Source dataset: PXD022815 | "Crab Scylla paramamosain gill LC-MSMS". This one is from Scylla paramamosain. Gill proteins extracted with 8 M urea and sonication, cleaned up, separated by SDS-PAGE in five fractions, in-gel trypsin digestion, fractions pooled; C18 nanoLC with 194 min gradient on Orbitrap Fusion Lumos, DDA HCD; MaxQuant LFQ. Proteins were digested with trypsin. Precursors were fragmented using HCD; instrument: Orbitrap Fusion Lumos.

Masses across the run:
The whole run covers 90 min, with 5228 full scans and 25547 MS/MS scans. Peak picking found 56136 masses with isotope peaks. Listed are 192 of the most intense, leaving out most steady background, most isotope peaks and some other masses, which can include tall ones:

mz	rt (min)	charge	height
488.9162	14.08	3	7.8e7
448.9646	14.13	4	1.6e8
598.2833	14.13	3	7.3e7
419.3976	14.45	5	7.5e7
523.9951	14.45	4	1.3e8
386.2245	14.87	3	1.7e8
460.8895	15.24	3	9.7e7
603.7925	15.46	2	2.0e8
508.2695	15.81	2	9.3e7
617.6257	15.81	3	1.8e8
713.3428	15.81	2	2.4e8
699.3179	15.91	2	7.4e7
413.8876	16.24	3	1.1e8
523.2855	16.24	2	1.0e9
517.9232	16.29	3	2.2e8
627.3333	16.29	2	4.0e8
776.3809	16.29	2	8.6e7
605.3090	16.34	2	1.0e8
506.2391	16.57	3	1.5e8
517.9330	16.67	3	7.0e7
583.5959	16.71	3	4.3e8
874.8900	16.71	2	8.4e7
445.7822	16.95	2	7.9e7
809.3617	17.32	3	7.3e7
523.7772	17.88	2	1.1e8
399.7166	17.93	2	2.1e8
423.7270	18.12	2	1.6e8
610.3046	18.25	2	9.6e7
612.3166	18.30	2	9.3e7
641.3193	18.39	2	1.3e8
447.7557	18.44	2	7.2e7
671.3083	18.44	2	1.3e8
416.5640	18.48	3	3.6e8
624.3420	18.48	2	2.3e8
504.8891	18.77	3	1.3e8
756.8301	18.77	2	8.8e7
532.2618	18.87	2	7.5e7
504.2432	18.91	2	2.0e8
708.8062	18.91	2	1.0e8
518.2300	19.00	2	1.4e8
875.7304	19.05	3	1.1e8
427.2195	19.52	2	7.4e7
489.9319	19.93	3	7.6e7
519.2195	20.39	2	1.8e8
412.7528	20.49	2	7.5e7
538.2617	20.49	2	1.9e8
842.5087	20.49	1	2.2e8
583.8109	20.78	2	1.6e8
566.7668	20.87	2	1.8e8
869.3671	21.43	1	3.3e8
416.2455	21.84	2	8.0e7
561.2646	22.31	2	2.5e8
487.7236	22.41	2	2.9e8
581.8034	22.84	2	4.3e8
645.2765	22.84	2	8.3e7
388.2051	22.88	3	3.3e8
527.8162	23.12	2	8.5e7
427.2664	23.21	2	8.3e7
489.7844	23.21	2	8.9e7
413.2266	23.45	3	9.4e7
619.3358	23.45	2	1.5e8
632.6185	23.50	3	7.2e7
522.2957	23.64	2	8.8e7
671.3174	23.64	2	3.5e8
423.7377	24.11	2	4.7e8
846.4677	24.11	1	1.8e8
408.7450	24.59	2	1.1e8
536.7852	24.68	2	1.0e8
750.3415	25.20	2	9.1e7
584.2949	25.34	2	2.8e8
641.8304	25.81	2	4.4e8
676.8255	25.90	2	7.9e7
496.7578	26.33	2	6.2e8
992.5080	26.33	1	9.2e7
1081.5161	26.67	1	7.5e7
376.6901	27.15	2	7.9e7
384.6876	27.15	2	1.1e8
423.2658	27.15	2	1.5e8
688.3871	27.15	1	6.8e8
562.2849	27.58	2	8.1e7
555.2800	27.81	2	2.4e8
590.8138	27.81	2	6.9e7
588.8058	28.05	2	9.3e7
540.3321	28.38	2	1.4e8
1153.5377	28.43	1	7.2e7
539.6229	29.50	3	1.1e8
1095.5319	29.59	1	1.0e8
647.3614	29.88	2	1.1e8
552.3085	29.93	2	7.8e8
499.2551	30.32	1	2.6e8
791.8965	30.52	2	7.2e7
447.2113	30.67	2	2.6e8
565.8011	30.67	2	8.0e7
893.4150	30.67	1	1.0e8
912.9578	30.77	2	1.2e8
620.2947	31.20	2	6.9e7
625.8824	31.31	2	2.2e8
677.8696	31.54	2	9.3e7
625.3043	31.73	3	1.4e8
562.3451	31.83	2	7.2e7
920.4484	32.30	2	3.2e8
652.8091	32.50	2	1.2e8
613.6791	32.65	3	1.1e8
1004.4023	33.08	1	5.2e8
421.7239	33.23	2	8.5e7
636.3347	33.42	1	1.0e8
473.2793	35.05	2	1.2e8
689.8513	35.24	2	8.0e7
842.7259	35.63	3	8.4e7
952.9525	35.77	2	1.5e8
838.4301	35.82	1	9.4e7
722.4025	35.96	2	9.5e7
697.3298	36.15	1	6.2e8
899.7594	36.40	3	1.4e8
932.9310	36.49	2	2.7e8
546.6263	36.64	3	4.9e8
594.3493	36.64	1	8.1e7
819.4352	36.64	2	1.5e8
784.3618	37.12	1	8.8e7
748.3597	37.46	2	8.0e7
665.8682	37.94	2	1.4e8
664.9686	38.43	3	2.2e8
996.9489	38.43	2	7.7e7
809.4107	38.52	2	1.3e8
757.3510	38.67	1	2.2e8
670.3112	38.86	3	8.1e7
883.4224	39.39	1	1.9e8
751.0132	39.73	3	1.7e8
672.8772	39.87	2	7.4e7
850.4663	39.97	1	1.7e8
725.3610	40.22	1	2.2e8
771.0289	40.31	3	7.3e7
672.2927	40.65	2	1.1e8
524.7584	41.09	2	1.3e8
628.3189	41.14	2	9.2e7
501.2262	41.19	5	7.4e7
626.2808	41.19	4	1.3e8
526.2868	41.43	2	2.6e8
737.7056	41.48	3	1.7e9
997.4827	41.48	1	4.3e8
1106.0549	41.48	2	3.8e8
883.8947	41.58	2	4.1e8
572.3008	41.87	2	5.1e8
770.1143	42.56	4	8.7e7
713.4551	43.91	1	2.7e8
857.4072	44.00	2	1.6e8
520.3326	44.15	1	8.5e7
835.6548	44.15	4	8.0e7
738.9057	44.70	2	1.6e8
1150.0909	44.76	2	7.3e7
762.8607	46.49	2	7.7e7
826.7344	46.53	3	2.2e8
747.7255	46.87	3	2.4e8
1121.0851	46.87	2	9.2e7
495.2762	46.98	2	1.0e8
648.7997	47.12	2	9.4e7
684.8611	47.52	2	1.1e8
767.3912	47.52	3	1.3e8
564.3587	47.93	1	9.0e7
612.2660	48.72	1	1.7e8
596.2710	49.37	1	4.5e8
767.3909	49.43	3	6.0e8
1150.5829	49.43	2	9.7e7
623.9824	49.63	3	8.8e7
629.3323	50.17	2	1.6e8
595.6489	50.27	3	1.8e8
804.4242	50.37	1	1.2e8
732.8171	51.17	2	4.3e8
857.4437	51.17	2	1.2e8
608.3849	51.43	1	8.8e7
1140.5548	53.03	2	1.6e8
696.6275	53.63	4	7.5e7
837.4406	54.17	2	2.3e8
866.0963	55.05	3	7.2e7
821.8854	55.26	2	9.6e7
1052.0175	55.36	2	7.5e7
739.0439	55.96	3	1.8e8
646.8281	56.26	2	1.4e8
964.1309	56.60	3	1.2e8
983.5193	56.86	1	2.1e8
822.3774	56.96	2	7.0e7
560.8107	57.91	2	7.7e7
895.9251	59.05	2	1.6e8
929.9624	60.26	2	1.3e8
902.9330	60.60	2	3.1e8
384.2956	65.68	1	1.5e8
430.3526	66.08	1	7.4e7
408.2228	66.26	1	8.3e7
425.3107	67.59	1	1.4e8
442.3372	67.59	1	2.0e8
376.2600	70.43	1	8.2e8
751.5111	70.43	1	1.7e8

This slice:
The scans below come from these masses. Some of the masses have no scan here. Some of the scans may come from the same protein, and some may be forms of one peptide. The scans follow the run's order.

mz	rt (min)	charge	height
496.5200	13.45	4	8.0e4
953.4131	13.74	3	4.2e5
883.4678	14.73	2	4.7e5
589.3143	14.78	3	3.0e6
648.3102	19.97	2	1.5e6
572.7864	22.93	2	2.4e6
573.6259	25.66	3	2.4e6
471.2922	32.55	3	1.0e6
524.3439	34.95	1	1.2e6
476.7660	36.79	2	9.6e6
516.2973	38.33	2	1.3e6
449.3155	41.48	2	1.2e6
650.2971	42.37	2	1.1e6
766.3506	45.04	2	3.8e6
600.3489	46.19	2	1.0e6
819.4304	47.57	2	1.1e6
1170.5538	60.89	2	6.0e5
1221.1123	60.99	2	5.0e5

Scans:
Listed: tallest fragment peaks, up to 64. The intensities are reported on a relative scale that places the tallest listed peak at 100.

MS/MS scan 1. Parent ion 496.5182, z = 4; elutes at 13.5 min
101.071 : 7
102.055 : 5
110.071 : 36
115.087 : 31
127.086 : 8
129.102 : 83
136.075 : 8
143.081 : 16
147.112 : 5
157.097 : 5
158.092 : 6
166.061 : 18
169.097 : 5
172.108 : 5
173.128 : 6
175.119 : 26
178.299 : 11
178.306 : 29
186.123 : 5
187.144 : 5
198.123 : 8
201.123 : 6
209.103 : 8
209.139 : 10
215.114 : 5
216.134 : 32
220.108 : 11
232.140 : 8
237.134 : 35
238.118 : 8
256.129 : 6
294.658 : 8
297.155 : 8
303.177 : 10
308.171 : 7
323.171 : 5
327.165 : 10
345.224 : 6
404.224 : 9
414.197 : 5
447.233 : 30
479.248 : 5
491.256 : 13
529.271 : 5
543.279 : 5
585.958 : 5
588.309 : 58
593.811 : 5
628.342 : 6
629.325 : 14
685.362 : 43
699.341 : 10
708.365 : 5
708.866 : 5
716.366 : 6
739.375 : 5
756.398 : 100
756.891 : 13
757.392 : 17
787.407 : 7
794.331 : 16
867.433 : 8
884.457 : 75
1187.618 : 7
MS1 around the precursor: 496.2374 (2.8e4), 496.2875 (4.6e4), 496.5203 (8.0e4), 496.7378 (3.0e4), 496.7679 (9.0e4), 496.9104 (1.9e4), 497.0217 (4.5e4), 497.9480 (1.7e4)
Peptide matches:
1) AALSKPSAASSKPAQPSTAGR | 99%
Assigned peaks:
mz,ion
884.457,y9
588.309,y6
115.087,a2
175.119,y1
757.392,y16^2 M+1
143.081,b2
629.325,y13^2
756.891,y16^2
491.256,y5
327.165,int(PSAA)
303.177,y3
699.341,y7-NH3
404.224,y4
232.140,y2
238.118,int(PSA-H2O)
297.155,int(PAQ)
867.433,y9-NH3
294.658,y6^2
787.407,y8
101.071,immonium Q
256.129,int(PSA)
716.366,y7
158.092,y1-NH3
414.197,int(QPST)
593.811,y12^2
708.866,y15^2 M+1
708.365,y15^2
215.114,y2-NH3

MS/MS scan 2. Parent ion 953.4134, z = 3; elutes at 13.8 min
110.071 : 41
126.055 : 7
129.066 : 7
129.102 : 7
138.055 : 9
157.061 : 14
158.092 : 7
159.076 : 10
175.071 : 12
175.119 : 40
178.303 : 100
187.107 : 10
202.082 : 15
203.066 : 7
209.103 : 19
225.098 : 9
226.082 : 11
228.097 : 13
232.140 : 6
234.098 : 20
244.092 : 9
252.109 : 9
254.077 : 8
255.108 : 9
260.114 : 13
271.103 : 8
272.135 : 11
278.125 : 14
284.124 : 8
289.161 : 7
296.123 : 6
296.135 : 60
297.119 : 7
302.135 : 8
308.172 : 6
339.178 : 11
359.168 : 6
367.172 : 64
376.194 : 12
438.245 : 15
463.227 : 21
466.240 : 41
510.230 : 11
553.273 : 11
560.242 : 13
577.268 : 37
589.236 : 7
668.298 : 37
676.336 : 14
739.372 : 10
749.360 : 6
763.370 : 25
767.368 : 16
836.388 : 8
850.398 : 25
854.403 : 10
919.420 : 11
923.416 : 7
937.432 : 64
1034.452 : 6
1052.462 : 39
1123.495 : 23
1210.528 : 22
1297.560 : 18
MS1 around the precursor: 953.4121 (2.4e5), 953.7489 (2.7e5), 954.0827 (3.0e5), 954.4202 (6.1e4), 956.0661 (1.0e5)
Peptide matches:
1) GTHAVSDVSSTGSSSSNSSADSSSVNSSNR | 99%
Assigned peaks:
mz,ion
937.432,y9
367.172,b4
296.135,b3
466.240,b5
110.071,immonium H
175.119,y1
1052.462,y10
668.298,b7
577.268,y5
850.398,y8
763.370,y7
1123.495,y11
1210.528,y12
463.227,y4
209.103,int(HA)
1297.560,y13
767.368,b8
202.082,int(SN)
438.245,a5
676.336,y6
157.061,int(SS-H2O)
278.125,b3-H2O
560.242,y5-NH3
376.194,y3
175.071,int(SS)
553.273,b6
272.135,y2-NH3
919.420,y9-H2O
339.178,a4
854.403,b9
159.076,b2
739.372,a8
187.107,int(VS)
284.124,int(VSD-H2O)
836.388,b9-H2O
302.135,int(VSD)
203.066,int(SD)
158.092,y1-NH3
289.161,y2
923.416,b10-H2O
1034.452,y10-H2O
308.172,int(HAV)
359.168,y3-NH3
749.360,b8-H2O

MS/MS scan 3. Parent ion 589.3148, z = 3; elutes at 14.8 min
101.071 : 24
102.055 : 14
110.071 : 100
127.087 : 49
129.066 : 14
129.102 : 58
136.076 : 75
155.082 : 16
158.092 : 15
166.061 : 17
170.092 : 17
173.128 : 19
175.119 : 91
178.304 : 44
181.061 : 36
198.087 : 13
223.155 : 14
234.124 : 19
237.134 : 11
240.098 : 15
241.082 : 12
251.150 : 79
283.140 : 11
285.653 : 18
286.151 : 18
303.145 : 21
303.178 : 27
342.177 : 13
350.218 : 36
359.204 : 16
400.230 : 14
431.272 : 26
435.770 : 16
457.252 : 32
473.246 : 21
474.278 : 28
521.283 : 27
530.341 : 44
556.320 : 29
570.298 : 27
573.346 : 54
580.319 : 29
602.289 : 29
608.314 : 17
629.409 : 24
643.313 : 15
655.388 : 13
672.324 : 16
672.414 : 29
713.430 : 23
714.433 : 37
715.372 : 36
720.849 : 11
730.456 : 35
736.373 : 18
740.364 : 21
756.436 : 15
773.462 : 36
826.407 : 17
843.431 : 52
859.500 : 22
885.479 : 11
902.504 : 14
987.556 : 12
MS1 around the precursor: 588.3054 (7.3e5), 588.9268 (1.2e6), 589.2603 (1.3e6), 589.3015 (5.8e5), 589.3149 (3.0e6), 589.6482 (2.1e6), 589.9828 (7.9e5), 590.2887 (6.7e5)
Peptide matches:
1) LHVGNSQQETVVK(+43.01)QR | 90%
Assigned peaks:
mz,ion
110.071,immonium H
175.119,y1
251.150,b2
573.346,y4
350.218,b3
773.462,y6
457.252,y3-NH3
580.319,a6
672.414,y5
556.320,y4-NH3
474.278,y3
303.178,y2
521.283,b5
101.071,immonium Q
736.373,b7
286.151,y2-NH3
608.314,b6
158.092,y1-NH3
756.436,y6-NH3
902.504,y7
102.055,immonium E
223.155,a2
655.388,y5-NH3
885.479,y7-NH3

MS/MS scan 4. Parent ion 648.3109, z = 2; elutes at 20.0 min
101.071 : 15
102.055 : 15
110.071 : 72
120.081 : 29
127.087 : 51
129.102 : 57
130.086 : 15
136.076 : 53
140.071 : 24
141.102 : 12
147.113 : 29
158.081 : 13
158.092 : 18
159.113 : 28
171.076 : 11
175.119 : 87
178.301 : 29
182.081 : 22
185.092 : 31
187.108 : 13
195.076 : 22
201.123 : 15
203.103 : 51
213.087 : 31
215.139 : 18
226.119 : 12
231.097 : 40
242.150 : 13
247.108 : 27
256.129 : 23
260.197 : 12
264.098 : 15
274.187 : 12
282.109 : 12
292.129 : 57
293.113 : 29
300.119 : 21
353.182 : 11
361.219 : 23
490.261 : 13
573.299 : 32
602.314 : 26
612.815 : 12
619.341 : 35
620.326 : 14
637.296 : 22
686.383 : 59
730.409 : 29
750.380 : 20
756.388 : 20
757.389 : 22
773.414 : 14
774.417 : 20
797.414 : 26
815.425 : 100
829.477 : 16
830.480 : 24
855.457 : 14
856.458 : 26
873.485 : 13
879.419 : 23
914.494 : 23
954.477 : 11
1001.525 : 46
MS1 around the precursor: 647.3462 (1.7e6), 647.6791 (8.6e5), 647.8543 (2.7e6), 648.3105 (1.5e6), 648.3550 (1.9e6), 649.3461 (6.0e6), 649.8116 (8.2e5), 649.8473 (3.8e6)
Peptide matches:
1) ETSVEIM(+15.99)ESVR | 99%
Assigned peaks:
mz,ion
815.425,y7-CH4SO
175.119,y1
686.383,y6-CH4SO
203.103,a2
1001.525,y9-CH4SO
231.097,b2
573.299,y5-CH4SO
213.087,b2-H2O
361.219,y3
914.494,y8-CH4SO
879.419,y7
637.296,y5
300.119,b3-H2O
750.380,y6
158.092,y1-NH3
102.055,a1
490.261,y4
274.187,y2

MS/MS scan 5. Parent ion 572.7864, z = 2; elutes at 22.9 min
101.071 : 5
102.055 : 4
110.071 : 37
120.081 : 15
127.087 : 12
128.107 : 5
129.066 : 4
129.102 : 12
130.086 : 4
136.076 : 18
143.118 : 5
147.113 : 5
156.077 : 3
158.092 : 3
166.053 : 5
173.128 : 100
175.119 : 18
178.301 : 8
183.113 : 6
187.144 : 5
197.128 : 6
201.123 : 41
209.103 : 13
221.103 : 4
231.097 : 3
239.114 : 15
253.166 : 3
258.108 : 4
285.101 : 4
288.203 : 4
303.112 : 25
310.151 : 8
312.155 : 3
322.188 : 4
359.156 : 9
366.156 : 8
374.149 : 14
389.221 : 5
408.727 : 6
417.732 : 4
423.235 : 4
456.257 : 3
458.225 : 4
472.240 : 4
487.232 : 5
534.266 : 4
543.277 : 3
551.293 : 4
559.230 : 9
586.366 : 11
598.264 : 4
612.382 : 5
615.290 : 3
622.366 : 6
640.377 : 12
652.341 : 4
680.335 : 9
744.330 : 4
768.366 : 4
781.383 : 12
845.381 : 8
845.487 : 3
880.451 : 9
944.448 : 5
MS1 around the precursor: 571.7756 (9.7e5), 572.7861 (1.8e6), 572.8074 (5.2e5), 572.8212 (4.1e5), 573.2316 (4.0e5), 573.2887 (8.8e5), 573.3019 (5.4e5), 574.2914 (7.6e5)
Peptide matches:
1) SIVTEQIAHM(+15.99) | 99%
Assigned peaks:
mz,ion
173.128,a2
201.123,b2
110.071,immonium H
303.112,y2
239.114,y2-CH4SO
374.149,y3
209.103,int(AH)
781.383,y7-CH4SO
880.451,y8-CH4SO
359.156,int(TEQ)
680.335,y6-CH4SO
310.151,y3-CH4SO
845.381,y7
183.113,b2-H2O
487.232,y4
944.448,y8
101.071,immonium Q
166.053,y1
598.264,y5-NH3
102.055,immonium E
423.235,y4-CH4SO
322.188,int(IAH)
258.108,int(EQ)
744.330,y6
285.101,y2-H2O
472.240,int(TEQI)
551.293,y5-CH4SO
458.225,int(VTEQ)
615.290,y5
231.097,int(TE)

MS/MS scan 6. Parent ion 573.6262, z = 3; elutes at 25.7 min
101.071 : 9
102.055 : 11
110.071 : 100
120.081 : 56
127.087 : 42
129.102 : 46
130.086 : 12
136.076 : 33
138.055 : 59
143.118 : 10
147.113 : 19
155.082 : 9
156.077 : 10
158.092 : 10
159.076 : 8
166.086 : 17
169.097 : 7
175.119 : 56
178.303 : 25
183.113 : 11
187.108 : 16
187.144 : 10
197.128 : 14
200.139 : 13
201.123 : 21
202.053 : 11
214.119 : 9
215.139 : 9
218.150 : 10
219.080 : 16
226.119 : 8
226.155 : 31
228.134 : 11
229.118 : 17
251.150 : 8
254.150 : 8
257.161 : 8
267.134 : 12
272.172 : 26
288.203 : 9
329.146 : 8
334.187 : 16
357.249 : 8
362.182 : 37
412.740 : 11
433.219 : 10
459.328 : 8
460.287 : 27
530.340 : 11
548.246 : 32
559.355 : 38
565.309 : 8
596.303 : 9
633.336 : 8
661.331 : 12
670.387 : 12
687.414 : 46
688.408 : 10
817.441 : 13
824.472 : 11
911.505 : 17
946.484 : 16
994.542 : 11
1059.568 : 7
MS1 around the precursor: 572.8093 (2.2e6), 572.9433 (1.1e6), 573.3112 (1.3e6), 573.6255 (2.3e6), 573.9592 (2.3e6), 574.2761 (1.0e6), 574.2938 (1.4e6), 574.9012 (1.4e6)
Peptide matches:
1) AM(+15.99)LDVNLEENDKIAK | 90%
Assigned peaks:
mz,ion
129.102,y1-H2O
201.123,y2-NH3
147.113,y1
219.080,b2
946.484,y8
200.139,y2-H2O
817.441,y7
130.086,y1-NH3
670.387,y6-H2O
102.055,immonium E
218.150,y2
155.082,b2-CH4SO
596.303,b6-CH4SO
459.328,y4
1059.568,y9

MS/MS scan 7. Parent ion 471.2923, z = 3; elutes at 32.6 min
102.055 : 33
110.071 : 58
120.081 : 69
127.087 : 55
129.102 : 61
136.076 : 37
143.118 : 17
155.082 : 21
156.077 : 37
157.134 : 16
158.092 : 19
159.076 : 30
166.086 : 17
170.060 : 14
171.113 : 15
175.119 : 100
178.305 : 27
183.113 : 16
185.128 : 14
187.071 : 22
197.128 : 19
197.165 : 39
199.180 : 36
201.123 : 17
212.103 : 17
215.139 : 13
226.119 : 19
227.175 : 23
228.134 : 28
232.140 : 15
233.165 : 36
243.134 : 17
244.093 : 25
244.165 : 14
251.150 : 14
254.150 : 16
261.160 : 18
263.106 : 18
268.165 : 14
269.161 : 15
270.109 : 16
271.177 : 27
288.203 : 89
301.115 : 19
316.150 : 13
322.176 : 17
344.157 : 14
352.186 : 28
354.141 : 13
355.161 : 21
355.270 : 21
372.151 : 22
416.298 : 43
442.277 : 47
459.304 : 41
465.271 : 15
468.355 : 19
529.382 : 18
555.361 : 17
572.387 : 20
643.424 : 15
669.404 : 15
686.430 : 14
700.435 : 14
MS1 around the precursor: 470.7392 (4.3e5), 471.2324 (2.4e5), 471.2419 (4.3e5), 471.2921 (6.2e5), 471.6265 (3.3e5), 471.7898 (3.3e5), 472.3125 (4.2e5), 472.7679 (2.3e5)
Peptide matches:
1) KILLEENLK(+43.01)LR | 90%
Assigned peaks:
mz,ion
175.119,y1
288.203,y2
442.277,y3-NH3
459.304,y3
102.055,immonium E
271.177,y2-NH3
355.270,b3
572.387,y4
158.092,y1-NH3
468.355,b4
555.361,y4-NH3
669.404,y5-NH3
686.430,y5

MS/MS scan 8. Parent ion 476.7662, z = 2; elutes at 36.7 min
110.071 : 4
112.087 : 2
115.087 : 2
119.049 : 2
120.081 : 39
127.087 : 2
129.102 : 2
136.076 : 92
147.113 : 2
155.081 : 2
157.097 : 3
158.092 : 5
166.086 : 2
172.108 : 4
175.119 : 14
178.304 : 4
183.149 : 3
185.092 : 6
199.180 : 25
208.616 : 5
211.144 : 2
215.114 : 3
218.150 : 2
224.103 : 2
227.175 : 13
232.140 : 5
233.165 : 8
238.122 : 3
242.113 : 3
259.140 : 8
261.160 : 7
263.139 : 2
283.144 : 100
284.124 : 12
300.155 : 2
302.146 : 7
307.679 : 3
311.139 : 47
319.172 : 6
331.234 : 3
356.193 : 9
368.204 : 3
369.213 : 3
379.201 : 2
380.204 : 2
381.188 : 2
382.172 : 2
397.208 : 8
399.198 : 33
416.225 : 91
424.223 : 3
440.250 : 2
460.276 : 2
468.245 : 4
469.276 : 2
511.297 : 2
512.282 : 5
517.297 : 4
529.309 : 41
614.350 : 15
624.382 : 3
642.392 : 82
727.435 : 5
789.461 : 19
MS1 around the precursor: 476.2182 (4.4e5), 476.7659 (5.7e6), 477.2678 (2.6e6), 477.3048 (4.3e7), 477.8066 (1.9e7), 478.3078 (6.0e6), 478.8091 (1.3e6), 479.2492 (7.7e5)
Peptide matches:
1) YFLLPSGR | 99%
Assigned peaks:
mz,ion
283.144,a2
136.076,immonium Y
416.225,y4
642.392,y6
311.139,b2
529.309,y5
120.081,immonium F
399.198,y4-NH3
199.180,int(LL-CO)
789.461,y7
175.119,y1
227.175,int(LL)
233.165,int(FL-CO)
302.146,y3-NH3
261.160,int(FL)
185.092,int(PS)
319.172,y3
208.616,y4^2
232.140,y2
512.282,y5-NH3
158.092,y1-NH3
215.114,y2-NH3
424.223,b3
242.113,int(PSG)
157.097,int(PS-CO)
624.382,y6-H2O
183.149,int(LP-CO)
224.103,int(PSG-H2O)
112.087,immonium R-NH3
211.144,int(LP)
511.297,y5-H2O

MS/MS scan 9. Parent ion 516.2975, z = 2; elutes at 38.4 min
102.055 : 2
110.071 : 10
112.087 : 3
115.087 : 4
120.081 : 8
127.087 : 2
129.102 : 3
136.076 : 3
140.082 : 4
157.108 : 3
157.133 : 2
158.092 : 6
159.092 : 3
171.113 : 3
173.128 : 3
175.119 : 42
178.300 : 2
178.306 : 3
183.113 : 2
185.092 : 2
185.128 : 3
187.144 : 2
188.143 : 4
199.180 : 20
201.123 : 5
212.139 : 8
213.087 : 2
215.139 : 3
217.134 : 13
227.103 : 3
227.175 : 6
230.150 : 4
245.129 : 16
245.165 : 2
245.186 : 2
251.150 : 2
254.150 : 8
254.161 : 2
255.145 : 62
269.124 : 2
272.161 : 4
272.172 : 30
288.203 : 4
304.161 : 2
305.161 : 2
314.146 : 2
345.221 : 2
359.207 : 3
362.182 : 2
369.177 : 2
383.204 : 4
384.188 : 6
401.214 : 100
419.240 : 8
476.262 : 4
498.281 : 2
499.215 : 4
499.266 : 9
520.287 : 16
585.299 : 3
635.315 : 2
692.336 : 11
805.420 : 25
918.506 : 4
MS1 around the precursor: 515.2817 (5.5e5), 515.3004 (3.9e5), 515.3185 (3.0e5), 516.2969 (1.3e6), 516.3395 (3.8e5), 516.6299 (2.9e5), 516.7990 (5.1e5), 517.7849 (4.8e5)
Peptide matches:
1) IILGDTPFR | 99%
Assigned peaks:
mz,ion
175.119,y1
805.420,y7
199.180,a2
520.287,y4
692.336,y6
419.240,y3
120.081,immonium F
227.175,b2
158.092,y1-NH3
918.506,y8
112.087,immonium R-NH3
157.108,y1-H2O
305.161,y2-NH3
635.315,y5

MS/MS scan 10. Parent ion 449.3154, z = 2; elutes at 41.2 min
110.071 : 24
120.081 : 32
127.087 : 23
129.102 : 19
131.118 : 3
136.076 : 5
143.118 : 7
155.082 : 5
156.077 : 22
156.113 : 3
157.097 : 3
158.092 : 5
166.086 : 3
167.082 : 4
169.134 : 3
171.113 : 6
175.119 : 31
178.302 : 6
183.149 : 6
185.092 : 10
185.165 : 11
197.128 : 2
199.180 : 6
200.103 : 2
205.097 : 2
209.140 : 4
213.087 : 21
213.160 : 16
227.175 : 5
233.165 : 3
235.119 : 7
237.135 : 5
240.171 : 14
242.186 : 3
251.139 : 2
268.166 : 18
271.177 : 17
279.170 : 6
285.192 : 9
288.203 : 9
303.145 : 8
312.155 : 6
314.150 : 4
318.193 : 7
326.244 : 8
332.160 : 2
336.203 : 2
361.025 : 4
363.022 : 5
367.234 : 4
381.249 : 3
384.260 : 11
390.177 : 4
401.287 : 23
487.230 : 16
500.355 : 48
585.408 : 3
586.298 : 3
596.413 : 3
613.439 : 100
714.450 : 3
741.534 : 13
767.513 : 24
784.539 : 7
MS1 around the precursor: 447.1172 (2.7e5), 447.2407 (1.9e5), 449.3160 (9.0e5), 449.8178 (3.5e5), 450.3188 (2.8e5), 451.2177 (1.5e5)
Peptide matches:
1) LK(+43.01)LVILR | 70%
2) (+43.01)-LKLVILR | 20%
Assigned peaks, taking the likeliest candidate:
mz,ion
613.439,y5
500.355,y4
175.119,y1
767.513,y6-NH3
401.287,y3
268.166,b2-NH3
271.177,y2-NH3
213.160,int(LV)
240.171,b4-H2O^2
185.165,int(LV-CO)
384.260,y3-NH3
288.203,y2
285.192,b2
326.244,int(LVI)
784.539,y6
199.180,int(IL-CO)
158.092,y1-NH3
227.175,int(IL)
596.413,y5-NH3
381.249,b3-NH3

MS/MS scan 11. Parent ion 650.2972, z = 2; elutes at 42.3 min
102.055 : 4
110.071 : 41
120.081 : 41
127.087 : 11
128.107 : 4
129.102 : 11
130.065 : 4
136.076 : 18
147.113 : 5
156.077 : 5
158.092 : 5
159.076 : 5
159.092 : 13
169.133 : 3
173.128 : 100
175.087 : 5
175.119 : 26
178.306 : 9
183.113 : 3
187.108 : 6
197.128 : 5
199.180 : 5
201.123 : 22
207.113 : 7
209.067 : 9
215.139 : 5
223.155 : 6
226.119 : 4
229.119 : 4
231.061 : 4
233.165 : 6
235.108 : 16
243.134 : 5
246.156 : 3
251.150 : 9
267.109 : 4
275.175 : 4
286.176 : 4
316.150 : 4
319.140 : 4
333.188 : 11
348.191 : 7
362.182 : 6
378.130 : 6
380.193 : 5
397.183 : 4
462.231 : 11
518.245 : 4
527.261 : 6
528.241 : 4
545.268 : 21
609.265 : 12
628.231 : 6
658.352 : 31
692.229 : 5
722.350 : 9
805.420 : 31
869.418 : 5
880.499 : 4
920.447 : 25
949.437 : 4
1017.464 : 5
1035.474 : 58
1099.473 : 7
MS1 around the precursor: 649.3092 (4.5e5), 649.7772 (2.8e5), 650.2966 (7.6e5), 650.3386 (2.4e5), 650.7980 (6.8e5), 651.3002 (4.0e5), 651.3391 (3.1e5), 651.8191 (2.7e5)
Peptide matches:
1) SLDDFLM(+15.99)ESAR | 99%
Assigned peaks:
mz,ion
173.128,a2
1035.474,y9-CH4SO
120.081,immonium F
658.352,y6-CH4SO
805.420,y7-CH4SO
175.119,y1
920.447,y8-CH4SO
201.123,b2
545.268,y5-CH4SO
609.265,y5
462.231,y4
333.188,y3
722.350,y6
1099.473,y9
378.130,int(DDF)
869.418,y7
158.092,y1-NH3
316.150,b3
102.055,immonium E
183.113,b2-H2O
246.156,y2

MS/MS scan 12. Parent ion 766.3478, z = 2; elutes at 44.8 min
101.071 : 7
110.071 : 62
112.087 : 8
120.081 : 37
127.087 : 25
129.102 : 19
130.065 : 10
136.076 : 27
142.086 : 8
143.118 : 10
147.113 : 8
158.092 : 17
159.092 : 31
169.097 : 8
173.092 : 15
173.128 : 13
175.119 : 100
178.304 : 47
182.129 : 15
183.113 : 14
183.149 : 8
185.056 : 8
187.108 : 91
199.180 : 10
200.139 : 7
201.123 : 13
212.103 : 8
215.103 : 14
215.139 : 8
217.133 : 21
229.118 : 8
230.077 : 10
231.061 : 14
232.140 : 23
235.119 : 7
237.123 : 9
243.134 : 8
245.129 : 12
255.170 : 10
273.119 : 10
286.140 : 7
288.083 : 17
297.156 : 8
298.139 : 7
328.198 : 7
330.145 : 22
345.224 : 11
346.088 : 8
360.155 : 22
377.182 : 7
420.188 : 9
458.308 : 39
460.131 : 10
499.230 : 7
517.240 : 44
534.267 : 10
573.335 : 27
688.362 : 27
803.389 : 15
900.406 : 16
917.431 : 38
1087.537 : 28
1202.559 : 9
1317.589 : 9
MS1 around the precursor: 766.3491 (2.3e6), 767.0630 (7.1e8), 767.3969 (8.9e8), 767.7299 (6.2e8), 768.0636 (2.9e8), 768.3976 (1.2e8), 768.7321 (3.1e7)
Peptide matches:
1) DVDDGLNDDDLLGR | 99%
Assigned peaks:
mz,ion
175.119,y1
187.108,a2
458.308,y4
917.431,y8
1087.537,y10
573.335,y5
688.362,y6
232.140,y2
288.083,int(DDG)
158.092,y1-NH3
900.406,y8-NH3
803.389,y7
215.103,b2
345.224,y3
460.131,int(NDDD)
1202.559,y11
1317.589,y12
112.087,immonium R-NH3
346.088,int(DDD)
328.198,y3-NH3
286.140,int(DGL)

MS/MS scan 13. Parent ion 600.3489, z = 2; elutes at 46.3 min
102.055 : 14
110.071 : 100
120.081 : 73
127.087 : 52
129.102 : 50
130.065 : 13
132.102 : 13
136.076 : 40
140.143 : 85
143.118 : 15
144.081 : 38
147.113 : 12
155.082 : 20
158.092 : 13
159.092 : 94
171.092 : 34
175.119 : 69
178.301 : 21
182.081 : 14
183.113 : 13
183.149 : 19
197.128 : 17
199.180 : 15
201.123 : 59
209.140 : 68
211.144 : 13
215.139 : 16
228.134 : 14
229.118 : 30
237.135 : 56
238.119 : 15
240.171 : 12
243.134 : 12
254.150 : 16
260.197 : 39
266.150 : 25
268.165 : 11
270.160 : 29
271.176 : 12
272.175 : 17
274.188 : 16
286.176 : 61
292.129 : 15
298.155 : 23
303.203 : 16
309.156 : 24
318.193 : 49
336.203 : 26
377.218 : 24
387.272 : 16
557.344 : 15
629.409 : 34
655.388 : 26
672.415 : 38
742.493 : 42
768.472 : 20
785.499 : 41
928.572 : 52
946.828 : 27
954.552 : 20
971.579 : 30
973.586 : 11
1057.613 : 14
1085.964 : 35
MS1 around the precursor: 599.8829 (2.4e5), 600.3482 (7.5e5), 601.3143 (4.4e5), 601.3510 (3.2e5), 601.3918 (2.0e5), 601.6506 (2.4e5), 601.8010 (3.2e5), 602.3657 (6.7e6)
Peptide matches:
1) VEWLNK(+43.01)IVR | 90%
Assigned peaks:
mz,ion
159.092,immonium W
175.119,y1
201.123,a2
785.499,y6
672.415,y5
229.118,b2
971.579,y7
655.388,y5-NH3
768.472,y6-NH3
954.552,y7-NH3
274.188,y2
387.272,y3
102.055,immonium E
158.092,y1-NH3
271.176,y4-NH3^2

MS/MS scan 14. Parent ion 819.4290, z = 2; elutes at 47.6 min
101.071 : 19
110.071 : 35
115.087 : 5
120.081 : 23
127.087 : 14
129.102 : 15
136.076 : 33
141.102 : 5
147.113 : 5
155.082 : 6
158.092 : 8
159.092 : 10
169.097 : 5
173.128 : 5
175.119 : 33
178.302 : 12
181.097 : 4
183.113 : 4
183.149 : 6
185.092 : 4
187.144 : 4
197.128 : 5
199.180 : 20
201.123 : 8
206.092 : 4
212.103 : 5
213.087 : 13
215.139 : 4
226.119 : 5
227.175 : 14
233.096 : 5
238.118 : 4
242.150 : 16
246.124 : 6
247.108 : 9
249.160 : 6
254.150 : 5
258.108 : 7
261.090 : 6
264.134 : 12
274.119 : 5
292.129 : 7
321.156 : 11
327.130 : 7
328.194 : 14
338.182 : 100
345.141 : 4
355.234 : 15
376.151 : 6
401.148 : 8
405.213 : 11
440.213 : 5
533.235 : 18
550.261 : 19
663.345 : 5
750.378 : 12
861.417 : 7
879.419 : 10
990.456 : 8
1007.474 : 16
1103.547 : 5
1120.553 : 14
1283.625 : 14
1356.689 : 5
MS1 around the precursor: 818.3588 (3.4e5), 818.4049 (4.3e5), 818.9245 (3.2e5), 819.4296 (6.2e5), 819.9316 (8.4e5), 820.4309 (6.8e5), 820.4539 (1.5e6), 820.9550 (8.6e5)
Peptide matches:
1) LLQYIQESIPDYR | 99%
Assigned peaks:
mz,ion
338.182,y2
175.119,y1
136.076,immonium Y
199.180,a2
101.071,immonium Q
550.261,y4
533.235,y4-NH3
1007.474,y8
242.150,int(LQ)
355.234,b3
1283.625,y10
227.175,b2
1120.553,y9
213.087,int(PD)
750.378,y6
264.134,int(QY-CO)
321.156,y2-NH3
405.213,int(LQY)
879.419,y7
158.092,y1-NH3
990.456,y8-NH3
201.123,int(SI)
258.108,int(QE)
292.129,int(QY)
861.417,y7-H2O
327.130,int(QES-H2O)
376.151,int(PDY)
173.128,int(SI-CO)
440.213,y7^2
663.345,y5
185.092,int(PD-CO)
345.141,int(QES)
183.113,int(SI-H2O)

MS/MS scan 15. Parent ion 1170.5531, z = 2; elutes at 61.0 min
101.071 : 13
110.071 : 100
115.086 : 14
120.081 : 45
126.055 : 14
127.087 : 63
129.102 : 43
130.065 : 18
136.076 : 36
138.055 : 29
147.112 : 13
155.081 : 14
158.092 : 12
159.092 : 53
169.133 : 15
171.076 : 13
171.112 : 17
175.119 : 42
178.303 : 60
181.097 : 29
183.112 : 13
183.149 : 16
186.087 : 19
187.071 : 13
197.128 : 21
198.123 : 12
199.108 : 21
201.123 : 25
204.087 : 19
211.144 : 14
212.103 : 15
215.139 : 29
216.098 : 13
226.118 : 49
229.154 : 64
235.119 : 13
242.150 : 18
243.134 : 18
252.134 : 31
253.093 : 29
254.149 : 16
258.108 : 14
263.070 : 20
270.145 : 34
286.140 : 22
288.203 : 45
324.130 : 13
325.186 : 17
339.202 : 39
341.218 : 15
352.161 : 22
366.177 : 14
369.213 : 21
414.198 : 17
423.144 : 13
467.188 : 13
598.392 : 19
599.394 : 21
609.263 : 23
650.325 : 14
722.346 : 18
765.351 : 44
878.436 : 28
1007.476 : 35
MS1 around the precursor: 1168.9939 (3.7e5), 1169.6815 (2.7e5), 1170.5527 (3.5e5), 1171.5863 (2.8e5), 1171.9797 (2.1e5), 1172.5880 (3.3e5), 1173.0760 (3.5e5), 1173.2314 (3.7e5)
Peptide matches:
1) ANLDVHDIWQSGEVDM(+15.99)WVPL | 80%
Assigned peaks:
mz,ion
110.071,immonium H
229.154,y2
159.092,immonium W
765.351,b7
878.436,b8
286.140,int(GEV)
352.161,int(DVH)
186.087,b2
414.198,b4
211.144,y2-H2O
650.325,b6
366.177,int(HDI)
467.188,int(DVHD)
101.071,immonium Q
158.092,a2

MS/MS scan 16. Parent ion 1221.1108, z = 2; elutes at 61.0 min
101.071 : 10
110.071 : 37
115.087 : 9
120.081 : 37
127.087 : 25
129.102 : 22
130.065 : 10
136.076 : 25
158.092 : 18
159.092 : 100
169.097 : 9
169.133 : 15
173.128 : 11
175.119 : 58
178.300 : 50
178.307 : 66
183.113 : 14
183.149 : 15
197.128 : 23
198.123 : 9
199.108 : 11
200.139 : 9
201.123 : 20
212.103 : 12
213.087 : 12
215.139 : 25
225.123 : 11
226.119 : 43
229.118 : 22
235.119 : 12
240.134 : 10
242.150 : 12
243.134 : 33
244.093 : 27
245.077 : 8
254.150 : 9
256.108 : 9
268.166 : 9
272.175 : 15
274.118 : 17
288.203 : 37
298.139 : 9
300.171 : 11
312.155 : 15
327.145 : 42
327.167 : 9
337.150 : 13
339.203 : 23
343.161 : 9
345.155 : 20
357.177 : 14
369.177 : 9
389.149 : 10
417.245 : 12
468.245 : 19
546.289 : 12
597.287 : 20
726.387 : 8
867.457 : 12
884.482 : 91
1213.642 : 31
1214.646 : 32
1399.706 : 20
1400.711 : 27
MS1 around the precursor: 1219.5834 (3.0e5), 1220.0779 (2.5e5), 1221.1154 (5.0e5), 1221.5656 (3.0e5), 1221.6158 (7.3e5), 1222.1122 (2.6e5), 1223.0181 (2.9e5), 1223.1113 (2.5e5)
Peptide matches:
1) ASWLELDQVADSLEPQLEEIR | 90%
Assigned peaks:
mz,ion
159.092,immonium W
884.482,y7
175.119,y1
327.145,b3-H2O
288.203,y2
1214.646,y10 M+1
1213.642,y10
1400.711,y12 M+1
339.203,int(PQL)
1399.706,y12
597.287,int(PQLEE)
345.155,b3
468.245,int(LEPQ)
158.092,y1-NH3
357.177,int(LDQ)
546.289,y4
417.245,y3
867.457,y7-NH3
101.071,immonium Q
343.161,int(DQV)

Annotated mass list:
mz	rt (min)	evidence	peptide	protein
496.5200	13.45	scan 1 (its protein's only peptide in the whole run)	AALSKPSAASSKPAQPSTAGR	PPM-type phosphatase domain-containing protein (A0AAW0UJC7) (rests on one peptide)
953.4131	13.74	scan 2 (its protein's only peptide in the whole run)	GTHAVSDVSSTGSSSSNSSADSSSVNSSNR	RanBD1 domain-containing protein (A0AAW0UT05) (rests on one peptide)
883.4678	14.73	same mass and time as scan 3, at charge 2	LHVGNSQQETVVK(+43.01)QR	Uncharacterized protein (A0AAW0TEE9)
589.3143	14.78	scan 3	LHVGNSQQETVVK(+43.01)QR	Uncharacterized protein (A0AAW0TEE9)
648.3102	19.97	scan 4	ETSVEIM(+15.99)ESVR	Ribose-phosphate pyrophosphokinase N-terminal domain-containing protein (A0AAW0UBZ5)
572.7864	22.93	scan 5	SIVTEQIAHM(+15.99)	Uncharacterized protein (A0AAW0TEE9)
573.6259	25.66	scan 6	AM(+15.99)LDVNLEENDKIAK	Uncharacterized protein (A0AAW0SFY0)
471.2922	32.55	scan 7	KILLEENLK(+43.01)LR	Uncharacterized protein (A0AAW0SFY0)
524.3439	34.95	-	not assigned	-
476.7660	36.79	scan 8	YFLLPSGR	Uncharacterized protein (A0AAW0SFY0)
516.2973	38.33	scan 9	IILGDTPFR	Uncharacterized protein (A0AAW0TEE9)
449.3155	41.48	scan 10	LK(+43.01)LVILR (site uncertain)	Uncharacterized protein (A0AAW0SFY0)
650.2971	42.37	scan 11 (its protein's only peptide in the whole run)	SLDDFLM(+15.99)ESAR	PRA1 family protein (A0AAW0UFJ6) (rests on one peptide)
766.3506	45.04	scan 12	DVDDGLNDDDLLGR	Uncharacterized protein (A0AAW0TEE9)
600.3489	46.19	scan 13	VEWLNK(+43.01)IVR	Uncharacterized protein (A0AAW0TEE9)
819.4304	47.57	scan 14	LLQYIQESIPDYR	Ribose-phosphate pyrophosphokinase N-terminal domain-containing protein (A0AAW0UBZ5)
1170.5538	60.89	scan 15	ANLDVHDIWQSGEVDM(+15.99)WVPL (uncertain)	Uncharacterized protein (A0AAW0TEE9), if the peptide is right
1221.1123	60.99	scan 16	ASWLELDQVADSLEPQLEEIR	Uncharacterized protein (A0AAW0TEE9)

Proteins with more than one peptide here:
- Scans 3, 5, 9, 12, 13 and 16: 6 peptides of Uncharacterized protein (O3P69_012187, A0AAW0TEE9). These scans cover residues 210-218, 257-265, 363-372, 472-485, 517-537 and 572-586 of its 719 residues. Scan 15 may belong here too.
- Scans 4 and 14: 2 peptides of Ribose-phosphate pyrophosphokinase N-terminal domain-containing protein (O3P69_005357, A0AAW0UBZ5). These scans cover residues 45-55 and 157-169 of its 357 residues.
- Scans 6, 7, 8 and 10: 4 peptides of Uncharacterized protein (O3P69_014128, A0AAW0SFY0). These scans cover residues 150-157, 160-174, 209-215 and 300-310 of its 381 residues.